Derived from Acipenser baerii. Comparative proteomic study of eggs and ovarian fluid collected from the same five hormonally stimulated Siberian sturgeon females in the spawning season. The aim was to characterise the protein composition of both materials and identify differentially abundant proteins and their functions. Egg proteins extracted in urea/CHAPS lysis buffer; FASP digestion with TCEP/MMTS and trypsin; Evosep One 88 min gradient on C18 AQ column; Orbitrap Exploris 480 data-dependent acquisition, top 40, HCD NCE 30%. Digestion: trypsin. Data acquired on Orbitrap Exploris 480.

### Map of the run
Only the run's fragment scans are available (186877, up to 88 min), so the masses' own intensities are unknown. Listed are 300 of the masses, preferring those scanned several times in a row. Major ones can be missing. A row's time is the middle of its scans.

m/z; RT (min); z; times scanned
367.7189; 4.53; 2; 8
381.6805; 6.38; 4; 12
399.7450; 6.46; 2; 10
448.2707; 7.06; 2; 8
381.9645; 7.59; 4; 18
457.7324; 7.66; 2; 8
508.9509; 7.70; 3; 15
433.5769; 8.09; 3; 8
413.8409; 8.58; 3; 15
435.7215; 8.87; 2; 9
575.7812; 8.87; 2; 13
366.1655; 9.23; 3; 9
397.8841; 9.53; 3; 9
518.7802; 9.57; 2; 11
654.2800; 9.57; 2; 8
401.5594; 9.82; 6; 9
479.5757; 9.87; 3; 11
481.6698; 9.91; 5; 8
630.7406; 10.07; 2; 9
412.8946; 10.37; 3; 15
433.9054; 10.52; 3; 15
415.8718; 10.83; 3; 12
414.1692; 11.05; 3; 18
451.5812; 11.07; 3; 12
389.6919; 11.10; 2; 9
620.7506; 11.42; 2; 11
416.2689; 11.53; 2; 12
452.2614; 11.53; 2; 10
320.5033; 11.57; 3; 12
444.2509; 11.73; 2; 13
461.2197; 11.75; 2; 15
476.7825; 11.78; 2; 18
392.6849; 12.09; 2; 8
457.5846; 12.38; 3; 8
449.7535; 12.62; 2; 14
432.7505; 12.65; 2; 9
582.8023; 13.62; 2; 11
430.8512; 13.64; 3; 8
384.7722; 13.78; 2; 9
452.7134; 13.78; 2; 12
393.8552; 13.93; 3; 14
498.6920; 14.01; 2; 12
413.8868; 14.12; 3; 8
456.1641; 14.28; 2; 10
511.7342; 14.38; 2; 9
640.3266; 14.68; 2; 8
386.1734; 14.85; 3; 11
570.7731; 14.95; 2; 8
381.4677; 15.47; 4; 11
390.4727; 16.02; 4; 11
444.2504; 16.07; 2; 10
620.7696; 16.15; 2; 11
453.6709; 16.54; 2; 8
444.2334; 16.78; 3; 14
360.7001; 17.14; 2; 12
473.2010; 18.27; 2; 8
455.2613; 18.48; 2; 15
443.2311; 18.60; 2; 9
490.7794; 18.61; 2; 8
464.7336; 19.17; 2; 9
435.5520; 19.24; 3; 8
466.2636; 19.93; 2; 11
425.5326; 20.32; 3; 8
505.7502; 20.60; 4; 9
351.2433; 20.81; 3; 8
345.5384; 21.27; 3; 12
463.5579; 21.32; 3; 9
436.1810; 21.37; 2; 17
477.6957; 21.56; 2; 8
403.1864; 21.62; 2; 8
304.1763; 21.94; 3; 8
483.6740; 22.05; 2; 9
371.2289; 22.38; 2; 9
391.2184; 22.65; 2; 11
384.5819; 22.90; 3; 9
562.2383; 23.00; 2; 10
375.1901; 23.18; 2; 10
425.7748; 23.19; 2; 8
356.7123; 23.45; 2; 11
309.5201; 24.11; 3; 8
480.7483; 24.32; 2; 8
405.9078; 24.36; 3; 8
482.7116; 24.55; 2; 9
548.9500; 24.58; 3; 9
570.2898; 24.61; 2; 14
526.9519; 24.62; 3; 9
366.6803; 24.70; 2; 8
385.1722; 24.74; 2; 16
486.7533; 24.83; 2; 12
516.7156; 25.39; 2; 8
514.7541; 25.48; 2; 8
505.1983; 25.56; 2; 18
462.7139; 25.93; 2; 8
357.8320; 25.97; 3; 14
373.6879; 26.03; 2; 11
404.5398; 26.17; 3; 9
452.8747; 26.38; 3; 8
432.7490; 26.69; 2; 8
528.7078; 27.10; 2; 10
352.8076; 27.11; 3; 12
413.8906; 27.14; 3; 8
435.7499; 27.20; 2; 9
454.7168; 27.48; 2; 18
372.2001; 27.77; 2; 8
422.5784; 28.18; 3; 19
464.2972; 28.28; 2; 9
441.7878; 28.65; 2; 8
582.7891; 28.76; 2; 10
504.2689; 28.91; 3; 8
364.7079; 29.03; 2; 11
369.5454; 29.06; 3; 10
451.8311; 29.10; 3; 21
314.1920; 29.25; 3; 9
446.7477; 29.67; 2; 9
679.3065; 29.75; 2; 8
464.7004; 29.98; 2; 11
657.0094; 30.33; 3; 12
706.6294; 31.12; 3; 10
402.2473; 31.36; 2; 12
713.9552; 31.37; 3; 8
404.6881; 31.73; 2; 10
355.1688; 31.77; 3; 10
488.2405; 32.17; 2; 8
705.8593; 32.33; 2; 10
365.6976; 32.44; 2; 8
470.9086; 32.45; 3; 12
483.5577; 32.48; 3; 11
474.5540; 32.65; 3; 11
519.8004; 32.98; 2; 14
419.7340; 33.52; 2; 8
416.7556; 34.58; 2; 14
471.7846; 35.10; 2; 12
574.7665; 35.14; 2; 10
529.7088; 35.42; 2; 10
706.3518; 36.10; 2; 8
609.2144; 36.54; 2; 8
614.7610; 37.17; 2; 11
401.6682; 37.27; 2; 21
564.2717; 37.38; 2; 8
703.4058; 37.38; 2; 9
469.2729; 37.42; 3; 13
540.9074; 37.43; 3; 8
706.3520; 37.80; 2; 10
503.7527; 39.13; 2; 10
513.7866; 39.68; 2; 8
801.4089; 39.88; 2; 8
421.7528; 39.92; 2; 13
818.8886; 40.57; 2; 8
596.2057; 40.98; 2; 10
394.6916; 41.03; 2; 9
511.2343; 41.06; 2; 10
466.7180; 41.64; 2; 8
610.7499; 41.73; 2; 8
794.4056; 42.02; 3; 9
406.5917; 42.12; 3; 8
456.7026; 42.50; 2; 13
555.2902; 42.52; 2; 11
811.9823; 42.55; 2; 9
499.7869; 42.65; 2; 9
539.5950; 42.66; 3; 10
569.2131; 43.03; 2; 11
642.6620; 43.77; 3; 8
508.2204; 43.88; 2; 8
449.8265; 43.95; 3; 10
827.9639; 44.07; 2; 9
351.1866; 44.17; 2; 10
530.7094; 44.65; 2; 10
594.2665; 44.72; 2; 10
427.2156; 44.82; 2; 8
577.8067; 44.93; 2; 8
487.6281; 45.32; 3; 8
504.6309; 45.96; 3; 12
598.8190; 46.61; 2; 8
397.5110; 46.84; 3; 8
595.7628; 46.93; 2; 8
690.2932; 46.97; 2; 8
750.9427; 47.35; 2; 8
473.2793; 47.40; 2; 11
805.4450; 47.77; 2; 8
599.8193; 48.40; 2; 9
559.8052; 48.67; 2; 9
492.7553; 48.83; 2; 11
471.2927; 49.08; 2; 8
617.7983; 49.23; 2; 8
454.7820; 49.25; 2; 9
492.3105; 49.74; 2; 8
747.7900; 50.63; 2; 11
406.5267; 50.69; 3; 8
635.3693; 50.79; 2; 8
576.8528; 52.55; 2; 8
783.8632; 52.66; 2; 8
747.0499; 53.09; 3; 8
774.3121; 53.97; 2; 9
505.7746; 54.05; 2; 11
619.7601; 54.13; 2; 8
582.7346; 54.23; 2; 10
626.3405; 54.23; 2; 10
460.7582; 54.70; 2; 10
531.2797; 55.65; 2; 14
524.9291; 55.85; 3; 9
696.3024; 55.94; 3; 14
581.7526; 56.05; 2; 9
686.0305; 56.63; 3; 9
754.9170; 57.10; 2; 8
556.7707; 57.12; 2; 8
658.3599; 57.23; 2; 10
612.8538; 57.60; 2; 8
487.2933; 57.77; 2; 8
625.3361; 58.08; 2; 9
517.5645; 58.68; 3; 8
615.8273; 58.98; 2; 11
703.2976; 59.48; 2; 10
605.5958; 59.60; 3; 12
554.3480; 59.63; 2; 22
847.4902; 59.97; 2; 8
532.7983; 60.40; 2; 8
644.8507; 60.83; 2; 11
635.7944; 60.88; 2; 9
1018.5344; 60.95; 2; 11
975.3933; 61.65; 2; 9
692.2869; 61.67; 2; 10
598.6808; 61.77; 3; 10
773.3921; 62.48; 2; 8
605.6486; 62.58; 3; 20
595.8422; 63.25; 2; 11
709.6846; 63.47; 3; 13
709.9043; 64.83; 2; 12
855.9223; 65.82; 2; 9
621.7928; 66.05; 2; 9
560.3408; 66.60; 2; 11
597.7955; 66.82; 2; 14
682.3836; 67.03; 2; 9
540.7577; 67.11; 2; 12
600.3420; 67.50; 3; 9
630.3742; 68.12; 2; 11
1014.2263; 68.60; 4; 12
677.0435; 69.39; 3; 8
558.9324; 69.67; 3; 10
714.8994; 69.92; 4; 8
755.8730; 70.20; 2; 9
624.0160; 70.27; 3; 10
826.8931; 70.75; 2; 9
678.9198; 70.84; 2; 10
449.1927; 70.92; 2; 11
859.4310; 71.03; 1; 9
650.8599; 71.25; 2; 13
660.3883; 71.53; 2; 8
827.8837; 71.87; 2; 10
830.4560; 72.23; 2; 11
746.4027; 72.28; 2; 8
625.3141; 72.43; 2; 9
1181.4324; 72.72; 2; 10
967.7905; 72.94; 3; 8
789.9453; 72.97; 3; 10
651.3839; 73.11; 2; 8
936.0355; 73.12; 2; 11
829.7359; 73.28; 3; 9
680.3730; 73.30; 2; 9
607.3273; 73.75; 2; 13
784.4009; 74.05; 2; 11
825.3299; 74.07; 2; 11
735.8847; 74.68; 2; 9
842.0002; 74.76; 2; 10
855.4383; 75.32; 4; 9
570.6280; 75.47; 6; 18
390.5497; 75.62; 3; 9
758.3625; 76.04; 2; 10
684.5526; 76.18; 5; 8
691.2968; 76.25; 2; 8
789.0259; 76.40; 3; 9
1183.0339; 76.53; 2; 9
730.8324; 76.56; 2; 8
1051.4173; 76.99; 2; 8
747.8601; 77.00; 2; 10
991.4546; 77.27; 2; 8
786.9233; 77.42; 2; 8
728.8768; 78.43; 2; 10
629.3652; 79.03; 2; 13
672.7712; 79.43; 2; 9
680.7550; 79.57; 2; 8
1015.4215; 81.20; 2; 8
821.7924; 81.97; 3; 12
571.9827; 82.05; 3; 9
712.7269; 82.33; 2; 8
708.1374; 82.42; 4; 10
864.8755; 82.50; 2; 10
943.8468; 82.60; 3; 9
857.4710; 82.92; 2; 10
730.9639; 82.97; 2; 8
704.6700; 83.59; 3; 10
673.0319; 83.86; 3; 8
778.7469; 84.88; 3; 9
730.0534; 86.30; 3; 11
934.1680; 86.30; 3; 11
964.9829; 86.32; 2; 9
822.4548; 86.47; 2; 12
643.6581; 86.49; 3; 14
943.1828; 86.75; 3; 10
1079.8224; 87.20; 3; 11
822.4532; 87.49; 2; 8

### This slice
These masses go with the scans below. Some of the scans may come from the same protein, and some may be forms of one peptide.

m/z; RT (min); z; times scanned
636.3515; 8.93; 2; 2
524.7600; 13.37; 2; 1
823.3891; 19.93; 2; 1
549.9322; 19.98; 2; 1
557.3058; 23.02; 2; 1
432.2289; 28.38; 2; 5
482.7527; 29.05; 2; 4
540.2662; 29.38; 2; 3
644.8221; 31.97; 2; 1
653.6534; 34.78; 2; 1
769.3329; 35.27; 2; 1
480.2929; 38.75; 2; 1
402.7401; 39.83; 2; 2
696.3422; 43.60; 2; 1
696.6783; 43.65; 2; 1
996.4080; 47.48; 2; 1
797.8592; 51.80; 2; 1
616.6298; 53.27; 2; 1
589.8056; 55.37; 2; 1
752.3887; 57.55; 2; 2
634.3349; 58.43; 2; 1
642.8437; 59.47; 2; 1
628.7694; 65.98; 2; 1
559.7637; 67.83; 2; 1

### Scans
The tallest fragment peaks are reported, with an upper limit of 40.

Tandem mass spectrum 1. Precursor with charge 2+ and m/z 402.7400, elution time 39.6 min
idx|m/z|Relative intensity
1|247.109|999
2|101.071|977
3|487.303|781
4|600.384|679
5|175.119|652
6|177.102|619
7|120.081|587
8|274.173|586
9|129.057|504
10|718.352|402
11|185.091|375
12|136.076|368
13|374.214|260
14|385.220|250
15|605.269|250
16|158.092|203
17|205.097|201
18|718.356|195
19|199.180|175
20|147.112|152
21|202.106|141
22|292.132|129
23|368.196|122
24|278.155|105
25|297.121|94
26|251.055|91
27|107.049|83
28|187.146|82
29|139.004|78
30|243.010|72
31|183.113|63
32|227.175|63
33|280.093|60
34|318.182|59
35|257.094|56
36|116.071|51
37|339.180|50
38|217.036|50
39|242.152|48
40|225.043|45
Leading candidate: GFLLQAR
Confidence: very likely, 90%
Protein: Defense protein 3 (frrs1, A0AAD8LLK1, Acipenser oxyrinchus)
Fragment matches: 101.071 is Q immonium | 120.081 is F immonium | 158.092 is y(1)-NH3+ | 175.119 is y(1)+ | 177.102 is a(2)+ | 205.097 is b(2)+ | 318.182 is b(3)+ | 374.214 is y(3)+ | 487.303 is y(4)+ | 600.384 is y(5)+

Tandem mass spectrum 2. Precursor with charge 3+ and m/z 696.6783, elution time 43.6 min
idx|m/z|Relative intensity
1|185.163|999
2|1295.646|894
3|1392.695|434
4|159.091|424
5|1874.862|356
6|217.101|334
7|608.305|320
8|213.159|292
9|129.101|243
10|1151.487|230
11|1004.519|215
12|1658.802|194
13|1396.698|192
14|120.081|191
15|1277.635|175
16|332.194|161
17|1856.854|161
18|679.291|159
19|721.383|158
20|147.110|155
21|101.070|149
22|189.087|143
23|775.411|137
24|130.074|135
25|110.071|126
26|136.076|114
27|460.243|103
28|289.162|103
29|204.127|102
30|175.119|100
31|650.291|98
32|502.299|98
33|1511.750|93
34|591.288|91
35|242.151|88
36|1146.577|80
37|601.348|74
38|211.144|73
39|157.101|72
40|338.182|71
Leading candidate: VISEFDTPGHTQSWGLGQK at M+1
Confidence: near certain, 99%
Protein: Beta-hexosaminidase (HEXB, A0AAD8GLG4, Acipenser oxyrinchus)
Fragment matches: 101.070 is Q immonium | 110.071 is H immonium | 120.081 is F immonium | 129.101 is y(1)-H2O+ | 147.110 is y(1)+ | 159.091 is W immonium | 185.163 is a(2)+ | 213.159 is b(2)+ | 332.194 is y(3)+ | 502.299 is y(5)+ | 591.288 is y(11)-NH3++ | 775.411 is y(7)+ | 1004.519 is y(9)+ | 1277.635 is y(12)-H2O+ | 1295.646 is y(12)+ | 1396.698 is y(13)+ | 1658.802 is y(15)+ | 1856.854 is y(17)-H2O+ | 1874.862 is y(17)+

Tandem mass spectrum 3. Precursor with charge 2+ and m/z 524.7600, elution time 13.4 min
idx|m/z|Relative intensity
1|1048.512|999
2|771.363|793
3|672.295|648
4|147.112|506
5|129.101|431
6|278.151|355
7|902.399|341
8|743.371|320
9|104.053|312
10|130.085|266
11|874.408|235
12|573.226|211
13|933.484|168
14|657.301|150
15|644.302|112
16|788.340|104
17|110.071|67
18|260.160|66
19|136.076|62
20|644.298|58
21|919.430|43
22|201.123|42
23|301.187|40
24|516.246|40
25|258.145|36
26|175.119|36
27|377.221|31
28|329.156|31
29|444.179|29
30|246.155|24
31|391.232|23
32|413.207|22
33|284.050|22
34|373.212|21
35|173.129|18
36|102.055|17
Leading candidate: DGRDEVVMK
Confidence: near certain, 99%
Protein: Riboflavin-binding protein (EOD39_6536, A0A444U9V3, Acipenser ruthenus)
Fragment matches: 102.055 is E immonium | 104.053 is M immonium | 129.101 is y(1)-H2O+ | 130.085 is y(1)-NH3+ | 147.112 is y(1)+ | 278.151 is y(2)+ | 329.156 is b(3)+ | 377.221 is y(3)+ | 444.179 is b(4)+ | 516.246 is prec-NH3++ | 573.226 is b(5)+ | 644.298 is a(6)+ | 672.295 is b(6)+ | 743.371 is a(7)+ | 771.363 is b(7)+ | 874.408 is a(8)+ | 902.399 is b(8)+ | 933.484 is y(8)+ | 1048.512 is prec+

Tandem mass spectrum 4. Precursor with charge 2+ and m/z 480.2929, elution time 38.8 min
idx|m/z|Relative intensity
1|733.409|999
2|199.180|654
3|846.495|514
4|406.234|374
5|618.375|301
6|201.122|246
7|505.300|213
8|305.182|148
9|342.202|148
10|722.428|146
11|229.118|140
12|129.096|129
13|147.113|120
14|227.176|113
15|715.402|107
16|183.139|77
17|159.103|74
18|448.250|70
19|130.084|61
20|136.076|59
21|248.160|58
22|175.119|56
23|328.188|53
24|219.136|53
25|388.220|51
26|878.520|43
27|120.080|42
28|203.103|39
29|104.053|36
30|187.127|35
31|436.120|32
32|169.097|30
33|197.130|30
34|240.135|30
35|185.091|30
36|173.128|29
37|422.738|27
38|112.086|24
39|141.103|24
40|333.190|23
Leading candidate: ILDIVTGTK
Confidence: near certain, 99%
Protein: Beta-hexosaminidase (HEXB, A0AAD8GLG4, Acipenser oxyrinchus)
Fragment matches: 130.084 is y(1)-NH3+ | 147.113 is y(1)+ | 173.128 is int VT-CO | 199.180 is a(2)+ | 201.122 is int VT | 227.176 is b(2)+ | 229.118 is int LD | 248.160 is y(2)+ | 305.182 is y(3)+ | 328.188 is int DIV | 342.202 is b(3)+ | 388.220 is y(4)-H2O+ | 406.234 is y(4)+ | 505.300 is y(5)+ | 715.402 is y(7)-H2O+ | 733.409 is y(7)+ | 846.495 is y(8)+

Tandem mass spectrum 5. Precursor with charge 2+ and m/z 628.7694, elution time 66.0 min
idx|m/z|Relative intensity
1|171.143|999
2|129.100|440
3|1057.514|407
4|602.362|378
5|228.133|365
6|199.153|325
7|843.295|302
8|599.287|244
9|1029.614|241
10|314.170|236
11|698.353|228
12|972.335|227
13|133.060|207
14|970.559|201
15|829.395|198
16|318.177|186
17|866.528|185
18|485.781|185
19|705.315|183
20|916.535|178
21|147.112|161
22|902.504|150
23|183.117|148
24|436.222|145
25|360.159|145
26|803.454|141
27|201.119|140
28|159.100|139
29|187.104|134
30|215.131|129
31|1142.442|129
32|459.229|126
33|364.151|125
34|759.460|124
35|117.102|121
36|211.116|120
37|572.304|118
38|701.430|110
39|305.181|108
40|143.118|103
Leading candidate: LGLEC[+45.9877]NC[+45.9877]LGGGK at M+1
Confidence: very likely, 90%
Protein: 14 kDa phosphohistidine phosphatase (EOD39_4677, A0A662Z054, Acipenser ruthenus)
Fragment matches: 129.100 is y(1)-H2O+ | 143.118 is a(2)+ | 147.112 is y(1)+ | 318.177 is y(4)+ | 843.295 is y(8)+ | 972.335 is y(9)+ | 1142.442 is y(11)+

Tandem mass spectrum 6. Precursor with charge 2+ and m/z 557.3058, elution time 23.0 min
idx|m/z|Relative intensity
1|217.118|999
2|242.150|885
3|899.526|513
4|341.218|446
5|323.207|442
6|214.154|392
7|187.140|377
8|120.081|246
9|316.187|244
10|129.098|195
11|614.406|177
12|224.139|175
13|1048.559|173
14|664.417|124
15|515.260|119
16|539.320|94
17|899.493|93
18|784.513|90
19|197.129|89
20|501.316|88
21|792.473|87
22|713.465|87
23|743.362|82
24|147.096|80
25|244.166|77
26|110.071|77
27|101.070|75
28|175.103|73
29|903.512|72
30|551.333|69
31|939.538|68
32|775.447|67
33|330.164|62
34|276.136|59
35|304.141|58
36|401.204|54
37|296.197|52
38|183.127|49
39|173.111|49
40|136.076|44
Leading candidate: SSFQIVHAPK
Confidence: very likely, 85%
Protein: Beta-hexosaminidase (HEXB, A0AAD8GLG4, Acipenser oxyrinchus)
Fragment matches: 101.070 is Q immonium | 110.071 is H immonium | 120.081 is F immonium | 244.166 is y(2)+ | 551.333 is y(5)+ | 664.417 is y(6)+ | 775.447 is y(7)-NH3+ | 792.473 is y(7)+ | 939.538 is y(8)+
Likely co-fragmented peptide: TIDAVIKTPR (2+), giving 330.164 is b(3)+ | 401.204 is b(4)+ | 501.316 is y(4)+ | 713.465 is y(6)+

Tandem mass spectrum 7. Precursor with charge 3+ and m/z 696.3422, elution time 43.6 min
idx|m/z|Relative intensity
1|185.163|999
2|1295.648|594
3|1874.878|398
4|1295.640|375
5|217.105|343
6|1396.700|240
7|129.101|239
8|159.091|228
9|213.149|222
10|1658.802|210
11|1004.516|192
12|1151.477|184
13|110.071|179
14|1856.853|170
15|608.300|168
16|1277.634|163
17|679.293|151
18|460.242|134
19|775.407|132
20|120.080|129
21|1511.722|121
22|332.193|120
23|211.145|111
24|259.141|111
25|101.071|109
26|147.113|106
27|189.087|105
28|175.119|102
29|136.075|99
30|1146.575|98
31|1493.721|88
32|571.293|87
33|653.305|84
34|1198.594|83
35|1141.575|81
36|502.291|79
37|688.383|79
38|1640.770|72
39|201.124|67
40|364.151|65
Leading candidate: VISEFDTPGHTQSWGLGQK
Confidence: near certain, 99%
Protein: Beta-hexosaminidase (HEXB, A0AAD8GLG4, Acipenser oxyrinchus)
Fragment matches: 101.071 is Q immonium | 110.071 is H immonium | 120.080 is F immonium | 129.101 is y(1)-H2O+ | 147.113 is y(1)+ | 159.091 is W immonium | 185.163 is a(2)+ | 201.124 is int IS | 332.193 is y(3)+ | 364.151 is int SEF | 502.291 is y(5)+ | 571.293 is y(10)++ | 688.383 is y(6)+ | 775.407 is y(7)+ | 1004.516 is y(9)+ | 1141.575 is y(10)+ | 1198.594 is y(11)+ | 1277.634 is y(12)-H2O+ | 1295.648 is y(12)+ | 1396.700 is y(13)+ | 1493.721 is y(14)-H2O+ | 1511.722 is y(14)+ | 1640.770 is y(15)-H2O+ | 1658.802 is y(15)+ | 1856.853 is y(17)-H2O+ | 1874.878 is y(17)+

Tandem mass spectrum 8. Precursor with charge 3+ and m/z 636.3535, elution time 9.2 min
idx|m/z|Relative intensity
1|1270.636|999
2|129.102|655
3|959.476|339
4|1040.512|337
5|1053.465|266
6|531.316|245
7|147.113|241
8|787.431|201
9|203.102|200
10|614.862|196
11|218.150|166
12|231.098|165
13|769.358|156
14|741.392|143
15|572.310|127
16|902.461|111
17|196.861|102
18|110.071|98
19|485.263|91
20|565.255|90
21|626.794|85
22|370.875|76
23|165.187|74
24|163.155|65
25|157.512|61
Leading candidate: no confident match

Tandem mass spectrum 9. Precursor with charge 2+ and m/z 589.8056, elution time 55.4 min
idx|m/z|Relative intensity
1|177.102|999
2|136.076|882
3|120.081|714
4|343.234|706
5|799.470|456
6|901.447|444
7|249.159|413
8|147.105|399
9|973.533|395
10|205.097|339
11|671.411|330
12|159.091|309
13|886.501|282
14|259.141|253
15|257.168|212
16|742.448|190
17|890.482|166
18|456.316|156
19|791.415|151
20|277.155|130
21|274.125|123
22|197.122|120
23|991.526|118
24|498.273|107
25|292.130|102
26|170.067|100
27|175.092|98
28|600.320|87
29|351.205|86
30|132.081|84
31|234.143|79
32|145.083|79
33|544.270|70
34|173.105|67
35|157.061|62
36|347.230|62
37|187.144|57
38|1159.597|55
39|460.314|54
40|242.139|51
Leading candidate: WTVDTDLLSK at M+1
Confidence: likely, 80%
Protein: 26S proteasome non-ATPase regulatory subunit 6 (PSMD6, A0AAD8FYK5, Acipenser oxyrinchus), if the peptide is right
Fragment matches: 159.091 is W immonium | 234.143 is y(2)+ | 347.230 is y(3)+ | 460.314 is y(4)+ | 791.415 is y(7)+ | 890.482 is y(8)+ | 973.533 is y(9)-H2O+ | 991.526 is y(9)+

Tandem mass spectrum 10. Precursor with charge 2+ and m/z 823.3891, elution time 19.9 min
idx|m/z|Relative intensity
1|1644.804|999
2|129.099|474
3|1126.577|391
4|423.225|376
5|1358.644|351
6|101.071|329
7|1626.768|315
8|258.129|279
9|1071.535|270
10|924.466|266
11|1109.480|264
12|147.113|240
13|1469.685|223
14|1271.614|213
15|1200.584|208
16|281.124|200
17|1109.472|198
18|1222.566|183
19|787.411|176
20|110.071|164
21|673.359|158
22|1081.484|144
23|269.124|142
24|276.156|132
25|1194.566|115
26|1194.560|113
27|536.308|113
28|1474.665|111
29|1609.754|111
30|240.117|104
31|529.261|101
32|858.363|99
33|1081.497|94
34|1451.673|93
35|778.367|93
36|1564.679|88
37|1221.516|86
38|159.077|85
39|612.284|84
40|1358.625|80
Leading candidate: GTQSAEFHNHIFEK at M+1
Confidence: near certain, 99%
Protein: 14 kDa phosphohistidine phosphatase (EOD39_4677, A0A662Z054, Acipenser ruthenus)
Fragment matches: 101.071 is Q immonium | 110.071 is H immonium | 147.113 is y(1)+ | 159.077 is b(2)+ | 269.124 is b(3)-H2O+ | 276.156 is y(2)+ | 423.225 is y(3)+ | 536.308 is y(4)+ | 673.359 is y(5)+ | 787.411 is y(6)+ | 858.363 is b(8)+ | 924.466 is y(7)+ | 1071.535 is y(8)+ | 1081.484 is a(10)+ | 1109.472 is b(10)+ | 1194.566 is a(11)+ | 1200.584 is y(9)+ | 1222.566 is b(11)+ | 1271.614 is y(10)+ | 1358.644 is y(11)+ | 1469.685 is y(12)-NH3+

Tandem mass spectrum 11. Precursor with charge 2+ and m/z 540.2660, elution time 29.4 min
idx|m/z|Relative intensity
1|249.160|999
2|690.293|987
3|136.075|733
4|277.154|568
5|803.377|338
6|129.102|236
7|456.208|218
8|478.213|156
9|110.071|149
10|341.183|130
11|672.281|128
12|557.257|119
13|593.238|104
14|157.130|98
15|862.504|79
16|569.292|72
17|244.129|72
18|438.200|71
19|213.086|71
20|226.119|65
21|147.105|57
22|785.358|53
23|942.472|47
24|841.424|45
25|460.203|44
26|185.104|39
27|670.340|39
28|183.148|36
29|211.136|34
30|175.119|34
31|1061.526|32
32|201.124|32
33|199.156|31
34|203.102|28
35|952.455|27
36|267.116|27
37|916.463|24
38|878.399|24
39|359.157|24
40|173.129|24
Leading candidate: YLLPDKDTD
Confidence: near certain, 99%
Protein: Riboflavin-binding protein (EOD39_6536, A0A444U9V3, Acipenser ruthenus)
Fragment matches: 136.075 is Y immonium | 213.086 is int PD | 244.129 is int DK | 249.160 is a(2)+ | 277.154 is b(2)+ | 341.183 is int PDK | 359.157 is int DKD | 456.208 is int PDKD | 460.203 is y(4)-H2O+ | 478.213 is y(4)+ | 557.257 is int PDKDT | 593.238 is y(5)+ | 672.281 is y(6)-H2O+ | 690.293 is y(6)+ | 803.377 is y(7)+ | 916.463 is y(8)+

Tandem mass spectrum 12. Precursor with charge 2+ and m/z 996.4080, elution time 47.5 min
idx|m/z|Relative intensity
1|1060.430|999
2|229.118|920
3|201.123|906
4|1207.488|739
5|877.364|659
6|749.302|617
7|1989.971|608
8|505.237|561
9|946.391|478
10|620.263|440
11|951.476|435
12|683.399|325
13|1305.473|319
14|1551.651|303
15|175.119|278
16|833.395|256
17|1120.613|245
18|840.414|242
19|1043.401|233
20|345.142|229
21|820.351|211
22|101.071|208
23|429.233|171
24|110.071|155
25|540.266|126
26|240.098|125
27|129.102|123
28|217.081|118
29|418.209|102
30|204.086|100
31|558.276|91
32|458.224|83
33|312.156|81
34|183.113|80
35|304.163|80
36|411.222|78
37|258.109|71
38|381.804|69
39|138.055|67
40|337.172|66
Leading candidate: none found

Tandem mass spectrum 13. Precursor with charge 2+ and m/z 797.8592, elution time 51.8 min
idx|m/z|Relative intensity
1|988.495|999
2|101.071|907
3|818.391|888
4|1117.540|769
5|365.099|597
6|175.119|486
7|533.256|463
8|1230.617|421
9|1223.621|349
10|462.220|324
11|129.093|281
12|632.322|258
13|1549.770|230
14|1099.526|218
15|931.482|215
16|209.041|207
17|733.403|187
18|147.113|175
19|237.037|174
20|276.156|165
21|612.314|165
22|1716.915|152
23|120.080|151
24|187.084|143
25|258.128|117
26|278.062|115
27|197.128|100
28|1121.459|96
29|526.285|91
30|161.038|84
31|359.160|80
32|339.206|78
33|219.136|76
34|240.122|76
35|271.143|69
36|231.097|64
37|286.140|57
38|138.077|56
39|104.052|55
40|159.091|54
Leading candidate: SC[+45.9877]QLEGLGEVAGEEK
Confidence: near certain, 99%
Protein: Riboflavin-binding protein (EOD39_6536, A0A444U9V3, Acipenser ruthenus)
Fragment matches: 101.071 is Q immonium | 147.113 is y(1)+ | 209.041 is a(2)+ | 237.037 is b(2)+ | 276.156 is y(2)+ | 278.062 is int C[+45.9877]Q | 286.140 is int GEV | 365.099 is b(3)+ | 462.220 is y(4)+ | 533.256 is y(5)+ | 632.322 is y(6)+ | 818.391 is y(8)+ | 931.482 is y(9)+ | 988.495 is y(10)+ | 1099.526 is y(11)-H2O+ | 1117.540 is y(11)+ | 1230.617 is y(12)+

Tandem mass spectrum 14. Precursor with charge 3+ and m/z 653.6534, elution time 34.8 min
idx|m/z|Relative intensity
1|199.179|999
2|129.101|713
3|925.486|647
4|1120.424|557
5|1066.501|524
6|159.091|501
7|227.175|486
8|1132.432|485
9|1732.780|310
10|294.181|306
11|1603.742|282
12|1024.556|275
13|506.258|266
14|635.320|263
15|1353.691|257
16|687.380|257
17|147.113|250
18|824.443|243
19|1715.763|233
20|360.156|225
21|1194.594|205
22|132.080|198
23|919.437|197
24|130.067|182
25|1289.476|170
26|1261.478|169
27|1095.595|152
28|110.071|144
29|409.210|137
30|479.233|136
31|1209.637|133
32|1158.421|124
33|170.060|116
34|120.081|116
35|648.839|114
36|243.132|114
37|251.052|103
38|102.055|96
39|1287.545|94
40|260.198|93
Leading candidate: LLEC[+45.9877]TGSNAVTHANNQLK
Confidence: near certain, 99%
Protein: Defense protein 3 (frrs1, A0AAD8LLK1, Acipenser oxyrinchus)
Fragment matches: 102.055 is E immonium | 110.071 is H immonium | 129.101 is y(1)-H2O+ | 147.113 is y(1)+ | 199.179 is a(2)+ | 227.175 is b(2)+ | 251.052 is int C[+45.9877]T | 260.198 is y(2)+ | 648.839 is y(12)++ | 687.380 is y(6)+ | 824.443 is y(7)+ | 925.486 is y(8)+ | 1024.556 is y(9)+ | 1095.595 is y(10)+ | 1209.637 is y(11)+ | 1353.691 is y(13)+ | 1603.742 is y(15)+ | 1715.763 is y(16)-NH3+ | 1732.780 is y(16)+

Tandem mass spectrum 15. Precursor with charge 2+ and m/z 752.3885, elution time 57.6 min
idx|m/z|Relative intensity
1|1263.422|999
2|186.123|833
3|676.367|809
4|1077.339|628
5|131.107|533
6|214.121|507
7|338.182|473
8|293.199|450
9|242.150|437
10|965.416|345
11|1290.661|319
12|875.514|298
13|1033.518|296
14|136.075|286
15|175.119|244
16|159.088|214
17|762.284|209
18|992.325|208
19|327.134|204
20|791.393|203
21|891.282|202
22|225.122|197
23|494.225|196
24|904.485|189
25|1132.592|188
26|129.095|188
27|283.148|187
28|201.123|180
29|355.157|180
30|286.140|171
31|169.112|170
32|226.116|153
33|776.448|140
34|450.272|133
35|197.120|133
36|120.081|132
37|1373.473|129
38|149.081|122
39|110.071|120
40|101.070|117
Leading candidate: NVSAVEIDPEGVFK
Confidence: near certain, 99%
Protein: 14 kDa phosphohistidine phosphatase (EOD39_4677, A0A662Z054, Acipenser ruthenus)
Fragment matches: 120.081 is F immonium | 186.123 is a(2)+ | 214.121 is b(2)+ | 286.140 is int EGV | 355.157 is b(4)-NH3+ | 450.272 is y(4)+ | 676.367 is y(6)+ | 791.393 is y(7)+ | 904.485 is y(8)+ | 1033.518 is y(9)+ | 1132.592 is y(10)+ | 1290.661 is y(12)+

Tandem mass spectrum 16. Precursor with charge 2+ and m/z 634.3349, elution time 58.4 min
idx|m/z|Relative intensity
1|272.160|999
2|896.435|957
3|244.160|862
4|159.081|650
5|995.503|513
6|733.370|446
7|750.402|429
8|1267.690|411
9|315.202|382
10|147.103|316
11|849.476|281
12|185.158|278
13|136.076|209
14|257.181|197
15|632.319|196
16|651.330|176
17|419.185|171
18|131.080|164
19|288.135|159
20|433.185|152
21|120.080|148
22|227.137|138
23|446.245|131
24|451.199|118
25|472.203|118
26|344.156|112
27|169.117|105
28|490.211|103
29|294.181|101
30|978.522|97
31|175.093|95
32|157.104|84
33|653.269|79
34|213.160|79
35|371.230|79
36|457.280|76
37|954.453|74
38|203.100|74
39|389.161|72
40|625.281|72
Leading candidate: TGLVYTWMAPK at M+1
Confidence: near certain, 99%
Protein: Defense protein 3 (frrs1, A0AAD8LLK1, Acipenser oxyrinchus)
Fragment matches: 131.080 is a(2)+ | 136.076 is Y immonium | 213.160 is int LV | 227.137 is y(2)-NH3+ | 272.160 is b(3)+ | 288.135 is int TW | 315.202 is y(3)+ | 371.230 is b(4)+ | 433.185 is int YTW-H2O | 446.245 is y(4)+ | 451.199 is int YTW | 490.211 is int TWMA | 632.319 is y(5)+ | 733.370 is y(6)+ | 896.435 is y(7)+ | 995.503 is y(8)+

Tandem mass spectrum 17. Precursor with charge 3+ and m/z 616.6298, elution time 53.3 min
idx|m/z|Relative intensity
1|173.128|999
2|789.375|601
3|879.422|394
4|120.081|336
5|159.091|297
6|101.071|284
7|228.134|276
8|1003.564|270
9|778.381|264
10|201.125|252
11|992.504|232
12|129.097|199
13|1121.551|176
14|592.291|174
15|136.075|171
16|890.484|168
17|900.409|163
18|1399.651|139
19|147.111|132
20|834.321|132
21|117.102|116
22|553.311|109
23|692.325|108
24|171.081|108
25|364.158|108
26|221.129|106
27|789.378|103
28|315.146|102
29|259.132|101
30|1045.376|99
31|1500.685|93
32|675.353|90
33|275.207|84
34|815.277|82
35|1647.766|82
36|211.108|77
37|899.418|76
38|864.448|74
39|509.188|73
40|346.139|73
Leading candidate: TVFTDYEITWSDDKK
Confidence: near certain, 99%
Protein: 14 kDa phosphohistidine phosphatase (EOD39_4677, A0A662Z054, Acipenser ruthenus)
Fragment matches: 120.081 is F immonium | 136.075 is Y immonium | 147.111 is y(1)+ | 159.091 is W immonium | 173.128 is a(2)+ | 201.125 is b(2)+ | 275.207 is y(2)+ | 509.188 is int TDYE | 592.291 is y(5)+ | 778.381 is y(6)+ | 879.422 is y(7)+ | 992.504 is y(8)+ | 1121.551 is y(9)+ | 1399.651 is y(11)+ | 1500.685 is y(12)+ | 1647.766 is y(13)+

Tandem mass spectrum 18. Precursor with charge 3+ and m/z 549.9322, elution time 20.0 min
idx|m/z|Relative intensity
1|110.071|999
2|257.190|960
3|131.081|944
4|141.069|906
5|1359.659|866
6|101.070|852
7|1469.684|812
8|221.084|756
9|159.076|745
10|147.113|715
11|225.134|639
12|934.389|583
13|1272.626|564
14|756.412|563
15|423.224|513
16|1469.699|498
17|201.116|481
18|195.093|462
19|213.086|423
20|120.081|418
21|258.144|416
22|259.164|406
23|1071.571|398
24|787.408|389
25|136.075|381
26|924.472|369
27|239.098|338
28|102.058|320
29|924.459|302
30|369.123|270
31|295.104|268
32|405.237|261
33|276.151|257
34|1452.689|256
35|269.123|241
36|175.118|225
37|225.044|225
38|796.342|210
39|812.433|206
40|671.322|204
Leading candidate: GTQSAEFHNHIFEK at M+3
Confidence: very likely, 90%
Protein: 14 kDa phosphohistidine phosphatase (EOD39_4677, A0A662Z054, Acipenser ruthenus)
Fragment matches: 101.070 is Q immonium | 110.071 is H immonium | 120.081 is F immonium | 131.081 is a(2)+ | 147.113 is y(1)+ | 159.076 is b(2)+ | 258.144 is y(2)-H2O+ | 269.123 is b(3)-H2O+ | 276.151 is y(2)+ | 423.224 is y(3)+ | 787.408 is y(6)+ | 924.472 is y(7)+ | 1469.684 is y(12)-NH3+

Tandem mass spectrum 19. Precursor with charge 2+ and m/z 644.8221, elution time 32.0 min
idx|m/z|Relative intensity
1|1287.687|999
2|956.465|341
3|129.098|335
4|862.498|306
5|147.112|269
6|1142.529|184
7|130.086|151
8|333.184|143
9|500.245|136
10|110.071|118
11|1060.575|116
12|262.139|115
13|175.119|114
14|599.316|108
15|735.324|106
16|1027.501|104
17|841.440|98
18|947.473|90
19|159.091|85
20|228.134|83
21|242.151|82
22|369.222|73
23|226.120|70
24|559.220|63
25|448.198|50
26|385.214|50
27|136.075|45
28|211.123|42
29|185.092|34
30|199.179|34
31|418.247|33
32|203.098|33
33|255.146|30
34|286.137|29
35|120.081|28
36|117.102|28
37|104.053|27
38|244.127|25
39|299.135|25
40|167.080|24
Leading candidate: RLDDVLEDADK
Confidence: near certain, 99%
Protein: 26S proteasome non-ATPase regulatory subunit 6 (PSMD6, A0AAD8FYK5, Acipenser oxyrinchus)
Fragment matches: 130.086 is y(1)-NH3+ | 147.112 is y(1)+ | 244.127 is y(2)-H2O+ | 262.139 is y(2)+ | 385.214 is b(3)+ | 448.198 is y(4)+ | 500.245 is b(4)+ | 599.316 is b(5)+ | 841.440 is b(7)+ | 956.465 is b(8)+ | 1027.501 is b(9)+ | 1142.529 is b(10)+

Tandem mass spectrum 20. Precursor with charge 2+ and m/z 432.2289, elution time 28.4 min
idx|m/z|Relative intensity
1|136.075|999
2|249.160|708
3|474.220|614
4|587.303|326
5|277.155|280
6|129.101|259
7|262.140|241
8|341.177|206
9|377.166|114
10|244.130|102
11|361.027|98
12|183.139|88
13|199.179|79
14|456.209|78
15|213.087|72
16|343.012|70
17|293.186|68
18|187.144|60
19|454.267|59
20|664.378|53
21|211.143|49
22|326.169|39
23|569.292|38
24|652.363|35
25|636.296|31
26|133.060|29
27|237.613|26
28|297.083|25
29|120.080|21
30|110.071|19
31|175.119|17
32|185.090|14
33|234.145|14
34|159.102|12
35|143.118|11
Compared with scan 11, this peptide measures about 216.07 Da lighter. The peaks in common include scan 11's b(2)+. Shifted by that mass: scan 11's y(4)+ to 262.140 (y(2)+ here), y(5)+ to 377.166 (y(3)+ here), y(6)+ to 474.220 (y(4)+ here), y(7)+ to 587.303 (y(5)+ here).
Leading candidate: YLLPDKD
Confidence: very likely, 95%
Protein: Riboflavin-binding protein (EOD39_6536, A0A444U9V3, Acipenser ruthenus)
Fragment matches: 136.075 is Y immonium | 211.143 is int LP | 213.087 is int PD | 237.613 is y(4)++ | 244.130 is y(2)-H2O+ | 249.160 is a(2)+ | 262.140 is y(2)+ | 277.155 is b(2)+ | 326.169 is int LPD | 377.166 is y(3)+ | 454.267 is int LPDK | 456.209 is y(4)-H2O+ | 474.220 is y(4)+ | 569.292 is y(5)-H2O+ | 587.303 is y(5)+

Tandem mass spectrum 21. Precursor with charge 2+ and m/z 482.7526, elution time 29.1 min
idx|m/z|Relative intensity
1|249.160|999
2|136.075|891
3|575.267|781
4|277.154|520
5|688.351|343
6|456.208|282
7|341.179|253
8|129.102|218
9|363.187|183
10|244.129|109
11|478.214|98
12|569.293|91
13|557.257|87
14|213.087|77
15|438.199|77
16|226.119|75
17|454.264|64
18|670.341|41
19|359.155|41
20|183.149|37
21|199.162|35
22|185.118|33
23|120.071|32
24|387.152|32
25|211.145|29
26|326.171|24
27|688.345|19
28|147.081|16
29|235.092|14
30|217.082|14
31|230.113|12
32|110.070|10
Relative to scan 20, this peptide measures about 101.05 Da heavier. The peaks in common include that scan's b(2)+. Shifted by that mass: that scan's y(2)+ to 363.187 (y(3)+ here), y(3)+ to 478.214 (y(4)+ here), y(4)+ to 575.267 (y(5)+ here), y(5)+ to 688.351 (y(6)+ here).
Leading candidate: YLLPDKDT
Confidence: near certain, 99%
Protein: Riboflavin-binding protein (EOD39_6536, A0A444U9V3, Acipenser ruthenus)
Fragment matches: 136.075 is Y immonium | 183.149 is int LP-CO | 211.145 is int LP | 213.087 is int PD | 217.082 is y(2)-H2O+ | 235.092 is y(2)+ | 244.129 is int DK | 249.160 is a(2)+ | 277.154 is b(2)+ | 326.171 is int LPD | 341.179 is int PDK | 359.155 is int DKD | 363.187 is y(3)+ | 454.264 is int LPDK | 456.208 is int PDKD | 478.214 is y(4)+ | 557.257 is y(5)-H2O+ | 575.267 is y(5)+ | 670.341 is y(6)-H2O+ | 688.351 is y(6)+

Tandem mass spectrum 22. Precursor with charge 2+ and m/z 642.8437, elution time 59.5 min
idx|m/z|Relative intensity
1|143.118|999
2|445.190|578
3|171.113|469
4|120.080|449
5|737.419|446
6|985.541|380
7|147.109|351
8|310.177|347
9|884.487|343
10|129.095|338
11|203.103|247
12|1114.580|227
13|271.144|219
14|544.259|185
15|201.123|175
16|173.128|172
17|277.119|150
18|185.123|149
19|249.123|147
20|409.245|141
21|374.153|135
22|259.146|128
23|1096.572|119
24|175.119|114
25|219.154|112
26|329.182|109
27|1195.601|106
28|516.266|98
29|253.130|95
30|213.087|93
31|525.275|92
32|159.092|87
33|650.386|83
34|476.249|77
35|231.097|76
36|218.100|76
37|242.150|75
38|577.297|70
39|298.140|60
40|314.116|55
Leading candidate: GLETFSQLVYK
Confidence: near certain, 99%
Protein: Beta-hexosaminidase (HEXB, A0AAD8GLG4, Acipenser oxyrinchus)
Fragment matches: 120.080 is F immonium | 143.118 is a(2)+ | 171.113 is b(2)+ | 203.103 is int ET-CO | 213.087 is int ET-H2O | 231.097 is int ET | 242.150 is int QL | 249.123 is int TF | 310.177 is y(2)+ | 329.182 is int SQL | 409.245 is y(3)+ | 476.249 is int FSQL | 650.386 is y(5)+ | 737.419 is y(6)+ | 884.487 is y(7)+ | 985.541 is y(8)+ | 1096.572 is y(9)-H2O+ | 1114.580 is y(9)+

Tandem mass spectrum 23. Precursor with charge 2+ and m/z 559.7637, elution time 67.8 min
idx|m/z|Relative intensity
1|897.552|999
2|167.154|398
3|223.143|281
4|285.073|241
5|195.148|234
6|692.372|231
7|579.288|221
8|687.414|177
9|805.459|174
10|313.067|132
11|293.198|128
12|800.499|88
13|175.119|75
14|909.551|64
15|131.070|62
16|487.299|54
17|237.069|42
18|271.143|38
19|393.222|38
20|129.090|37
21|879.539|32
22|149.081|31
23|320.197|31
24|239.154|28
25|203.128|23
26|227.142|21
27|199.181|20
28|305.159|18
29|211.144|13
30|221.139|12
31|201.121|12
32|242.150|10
Leading candidate: C[+45.9877]YLLGEAFR at M+1
Confidence: near certain, 99%
Protein: Beta-hexosaminidase (HEXB, A0AAD8GLG4, Acipenser oxyrinchus)
Fragment matches: 175.119 is y(1)+ | 285.073 is a(2)+ | 305.159 is y(2)-NH3+ | 313.067 is b(2)+ | 393.222 is y(3)+ | 579.288 is y(5)+ | 692.372 is y(6)+ | 805.459 is y(7)+

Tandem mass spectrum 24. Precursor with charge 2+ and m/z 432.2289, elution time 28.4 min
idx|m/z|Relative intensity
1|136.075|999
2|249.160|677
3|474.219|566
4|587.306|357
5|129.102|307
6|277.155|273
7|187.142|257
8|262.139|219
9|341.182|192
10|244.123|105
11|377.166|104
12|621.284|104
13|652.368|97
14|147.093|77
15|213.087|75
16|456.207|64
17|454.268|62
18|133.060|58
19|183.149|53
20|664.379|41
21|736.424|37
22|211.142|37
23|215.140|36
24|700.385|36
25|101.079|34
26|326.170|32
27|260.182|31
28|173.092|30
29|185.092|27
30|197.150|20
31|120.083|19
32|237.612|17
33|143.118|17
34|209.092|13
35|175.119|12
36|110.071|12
Same precursor as scan 20 and at about the same time. Shared peaks include that scan's b(2)+, y(2)+, y(3)+, y(4)+, y(4)++ and y(5)+.
Leading candidate: YLLPDKD
Confidence: near certain, 99%
Protein: Riboflavin-binding protein (EOD39_6536, A0A444U9V3, Acipenser ruthenus)
Fragment matches: 136.075 is Y immonium | 183.149 is int LP-CO | 185.092 is int PD-CO | 211.142 is int LP | 213.087 is int PD | 237.612 is y(4)++ | 249.160 is a(2)+ | 262.139 is y(2)+ | 277.155 is b(2)+ | 326.170 is int LPD | 341.182 is int PDK | 377.166 is y(3)+ | 454.268 is int LPDK | 456.207 is y(4)-H2O+ | 474.219 is y(4)+ | 587.306 is y(5)+ | 700.385 is y(6)+

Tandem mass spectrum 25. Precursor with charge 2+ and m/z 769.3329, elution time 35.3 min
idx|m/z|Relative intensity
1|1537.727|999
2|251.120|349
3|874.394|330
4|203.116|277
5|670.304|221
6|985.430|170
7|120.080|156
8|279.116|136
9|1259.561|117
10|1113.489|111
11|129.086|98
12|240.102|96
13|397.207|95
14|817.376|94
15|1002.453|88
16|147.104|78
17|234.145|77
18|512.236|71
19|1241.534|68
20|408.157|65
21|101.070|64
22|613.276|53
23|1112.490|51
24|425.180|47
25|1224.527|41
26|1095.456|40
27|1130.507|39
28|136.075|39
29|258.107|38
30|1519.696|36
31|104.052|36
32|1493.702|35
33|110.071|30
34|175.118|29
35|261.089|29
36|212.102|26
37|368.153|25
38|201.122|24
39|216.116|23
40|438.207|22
Leading candidate: FMEQQGFGTDYSK
Confidence: near certain, 99%
Protein: Beta-hexosaminidase (HEXB, A0AAD8GLG4, Acipenser oxyrinchus)
Fragment matches: 101.070 is Q immonium | 104.052 is M immonium | 120.080 is F immonium | 136.075 is Y immonium | 234.145 is y(2)+ | 251.120 is a(2)+ | 258.107 is int EQ | 261.089 is int ME | 279.116 is b(2)+ | 397.207 is y(3)+ | 408.157 is b(3)+ | 512.236 is y(4)+ | 613.276 is y(5)+ | 670.304 is y(6)+ | 817.376 is y(7)+ | 874.394 is y(8)+ | 985.430 is y(9)-NH3+ | 1002.453 is y(9)+ | 1112.490 is y(10)-H2O+ | 1113.489 is y(10)-NH3+ | 1130.507 is y(10)+ | 1241.534 is y(11)-H2O+ | 1259.561 is y(11)+

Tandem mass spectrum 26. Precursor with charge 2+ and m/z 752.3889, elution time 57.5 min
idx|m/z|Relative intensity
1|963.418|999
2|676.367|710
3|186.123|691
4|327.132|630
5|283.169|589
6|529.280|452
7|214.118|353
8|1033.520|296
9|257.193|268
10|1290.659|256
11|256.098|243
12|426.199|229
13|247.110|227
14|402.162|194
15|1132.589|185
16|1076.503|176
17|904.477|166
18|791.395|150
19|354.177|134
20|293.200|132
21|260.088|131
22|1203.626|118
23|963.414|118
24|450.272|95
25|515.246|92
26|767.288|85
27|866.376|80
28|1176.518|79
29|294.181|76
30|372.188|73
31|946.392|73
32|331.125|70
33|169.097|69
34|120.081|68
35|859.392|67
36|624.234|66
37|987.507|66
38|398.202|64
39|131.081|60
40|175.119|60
Same precursor as scan 15 and at about the same time. Shared peaks include that scan's b(2)+, y(4)+, y(6)+, y(7)+, y(8)+, y(9)+, y(10)+ and y(12)+.
Leading candidate: NVSAVEIDPEGVFK
Confidence: near certain, 99%
Protein: 14 kDa phosphohistidine phosphatase (EOD39_4677, A0A662Z054, Acipenser ruthenus)
Fragment matches: 120.081 is F immonium | 186.123 is a(2)+ | 214.118 is b(2)+ | 294.181 is y(2)+ | 354.177 is b(4)-H2O+ | 372.188 is b(4)+ | 450.272 is y(4)+ | 676.367 is y(6)+ | 791.395 is y(7)+ | 904.477 is y(8)+ | 1033.520 is y(9)+ | 1132.589 is y(10)+ | 1203.626 is y(11)+ | 1290.659 is y(12)+

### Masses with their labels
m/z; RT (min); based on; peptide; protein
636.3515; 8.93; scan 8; no label; -
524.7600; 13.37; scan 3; DGRDEVVMK; Riboflavin-binding protein (A0A444U9V3)
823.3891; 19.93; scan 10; GTQSAEFHNHIFEK at M+1; 14 kDa phosphohistidine phosphatase (A0A662Z054)
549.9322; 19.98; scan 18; GTQSAEFHNHIFEK at M+3; 14 kDa phosphohistidine phosphatase (A0A662Z054)
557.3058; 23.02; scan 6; SSFQIVHAPK; HEXB
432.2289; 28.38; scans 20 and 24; YLLPDKD; Riboflavin-binding protein (A0A444U9V3)
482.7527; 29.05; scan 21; YLLPDKDT; Riboflavin-binding protein (A0A444U9V3)
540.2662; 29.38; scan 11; YLLPDKDTD; Riboflavin-binding protein (A0A444U9V3)
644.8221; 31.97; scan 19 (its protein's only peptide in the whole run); RLDDVLEDADK; PSMD6 (rests on one peptide)
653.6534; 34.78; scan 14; LLEC[+45.9877]TGSNAVTHANNQLK; frrs1
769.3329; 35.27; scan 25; FMEQQGFGTDYSK; HEXB
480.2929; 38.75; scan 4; ILDIVTGTK; HEXB
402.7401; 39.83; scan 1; GFLLQAR; frrs1
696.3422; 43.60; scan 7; VISEFDTPGHTQSWGLGQK; HEXB
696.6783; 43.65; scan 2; VISEFDTPGHTQSWGLGQK at M+1; HEXB
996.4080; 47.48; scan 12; no label; -
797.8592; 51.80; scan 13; SC[+45.9877]QLEGLGEVAGEEK; Riboflavin-binding protein (A0A444U9V3)
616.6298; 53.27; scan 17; TVFTDYEITWSDDKK; 14 kDa phosphohistidine phosphatase (A0A662Z054)
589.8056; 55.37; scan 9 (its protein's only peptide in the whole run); WTVDTDLLSK at M+1 (uncertain); PSMD6, if the peptide is right (rests on one peptide)
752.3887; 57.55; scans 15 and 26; NVSAVEIDPEGVFK; 14 kDa phosphohistidine phosphatase (A0A662Z054)
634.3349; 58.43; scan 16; TGLVYTWMAPK at M+1; frrs1
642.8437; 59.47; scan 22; GLETFSQLVYK; HEXB
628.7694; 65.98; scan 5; LGLEC[+45.9877]NC[+45.9877]LGGGK at M+1; 14 kDa phosphohistidine phosphatase (A0A662Z054)
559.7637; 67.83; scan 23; C[+45.9877]YLLGEAFR at M+1; HEXB

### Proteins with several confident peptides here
- Scans 1, 14 and 16: 3 peptides of Defense protein 3 (frrs1, A0AAD8LLK1, Acipenser oxyrinchus). These scans cover residues 77-83 and 103-131 of its 188 residues.
- Scans 2, 4, 6, 7, 22, 23 and 25: 6 peptides of Beta-hexosaminidase (HEXB, A0AAD8GLG4, Acipenser oxyrinchus). These scans cover residues 56-65, 72-80, 154-164, 269-287, 354-366 and 375-383 of its 542 residues.
- Scans 3, 11, 13, 20, 21 and 24: 5 peptides of Riboflavin-binding protein (EOD39_6536, A0A444U9V3, Acipenser ruthenus). These scans cover residues 188-205 and 216-230 of its 587 residues.
- Scans 5, 10, 15, 17, 18 and 26: 4 peptides of 14 kDa phosphohistidine phosphatase (EOD39_4677, A0A662Z054, Acipenser ruthenus). These scans cover residues 7-20, 41-54, 62-73 and 106-120 of its 120 residues.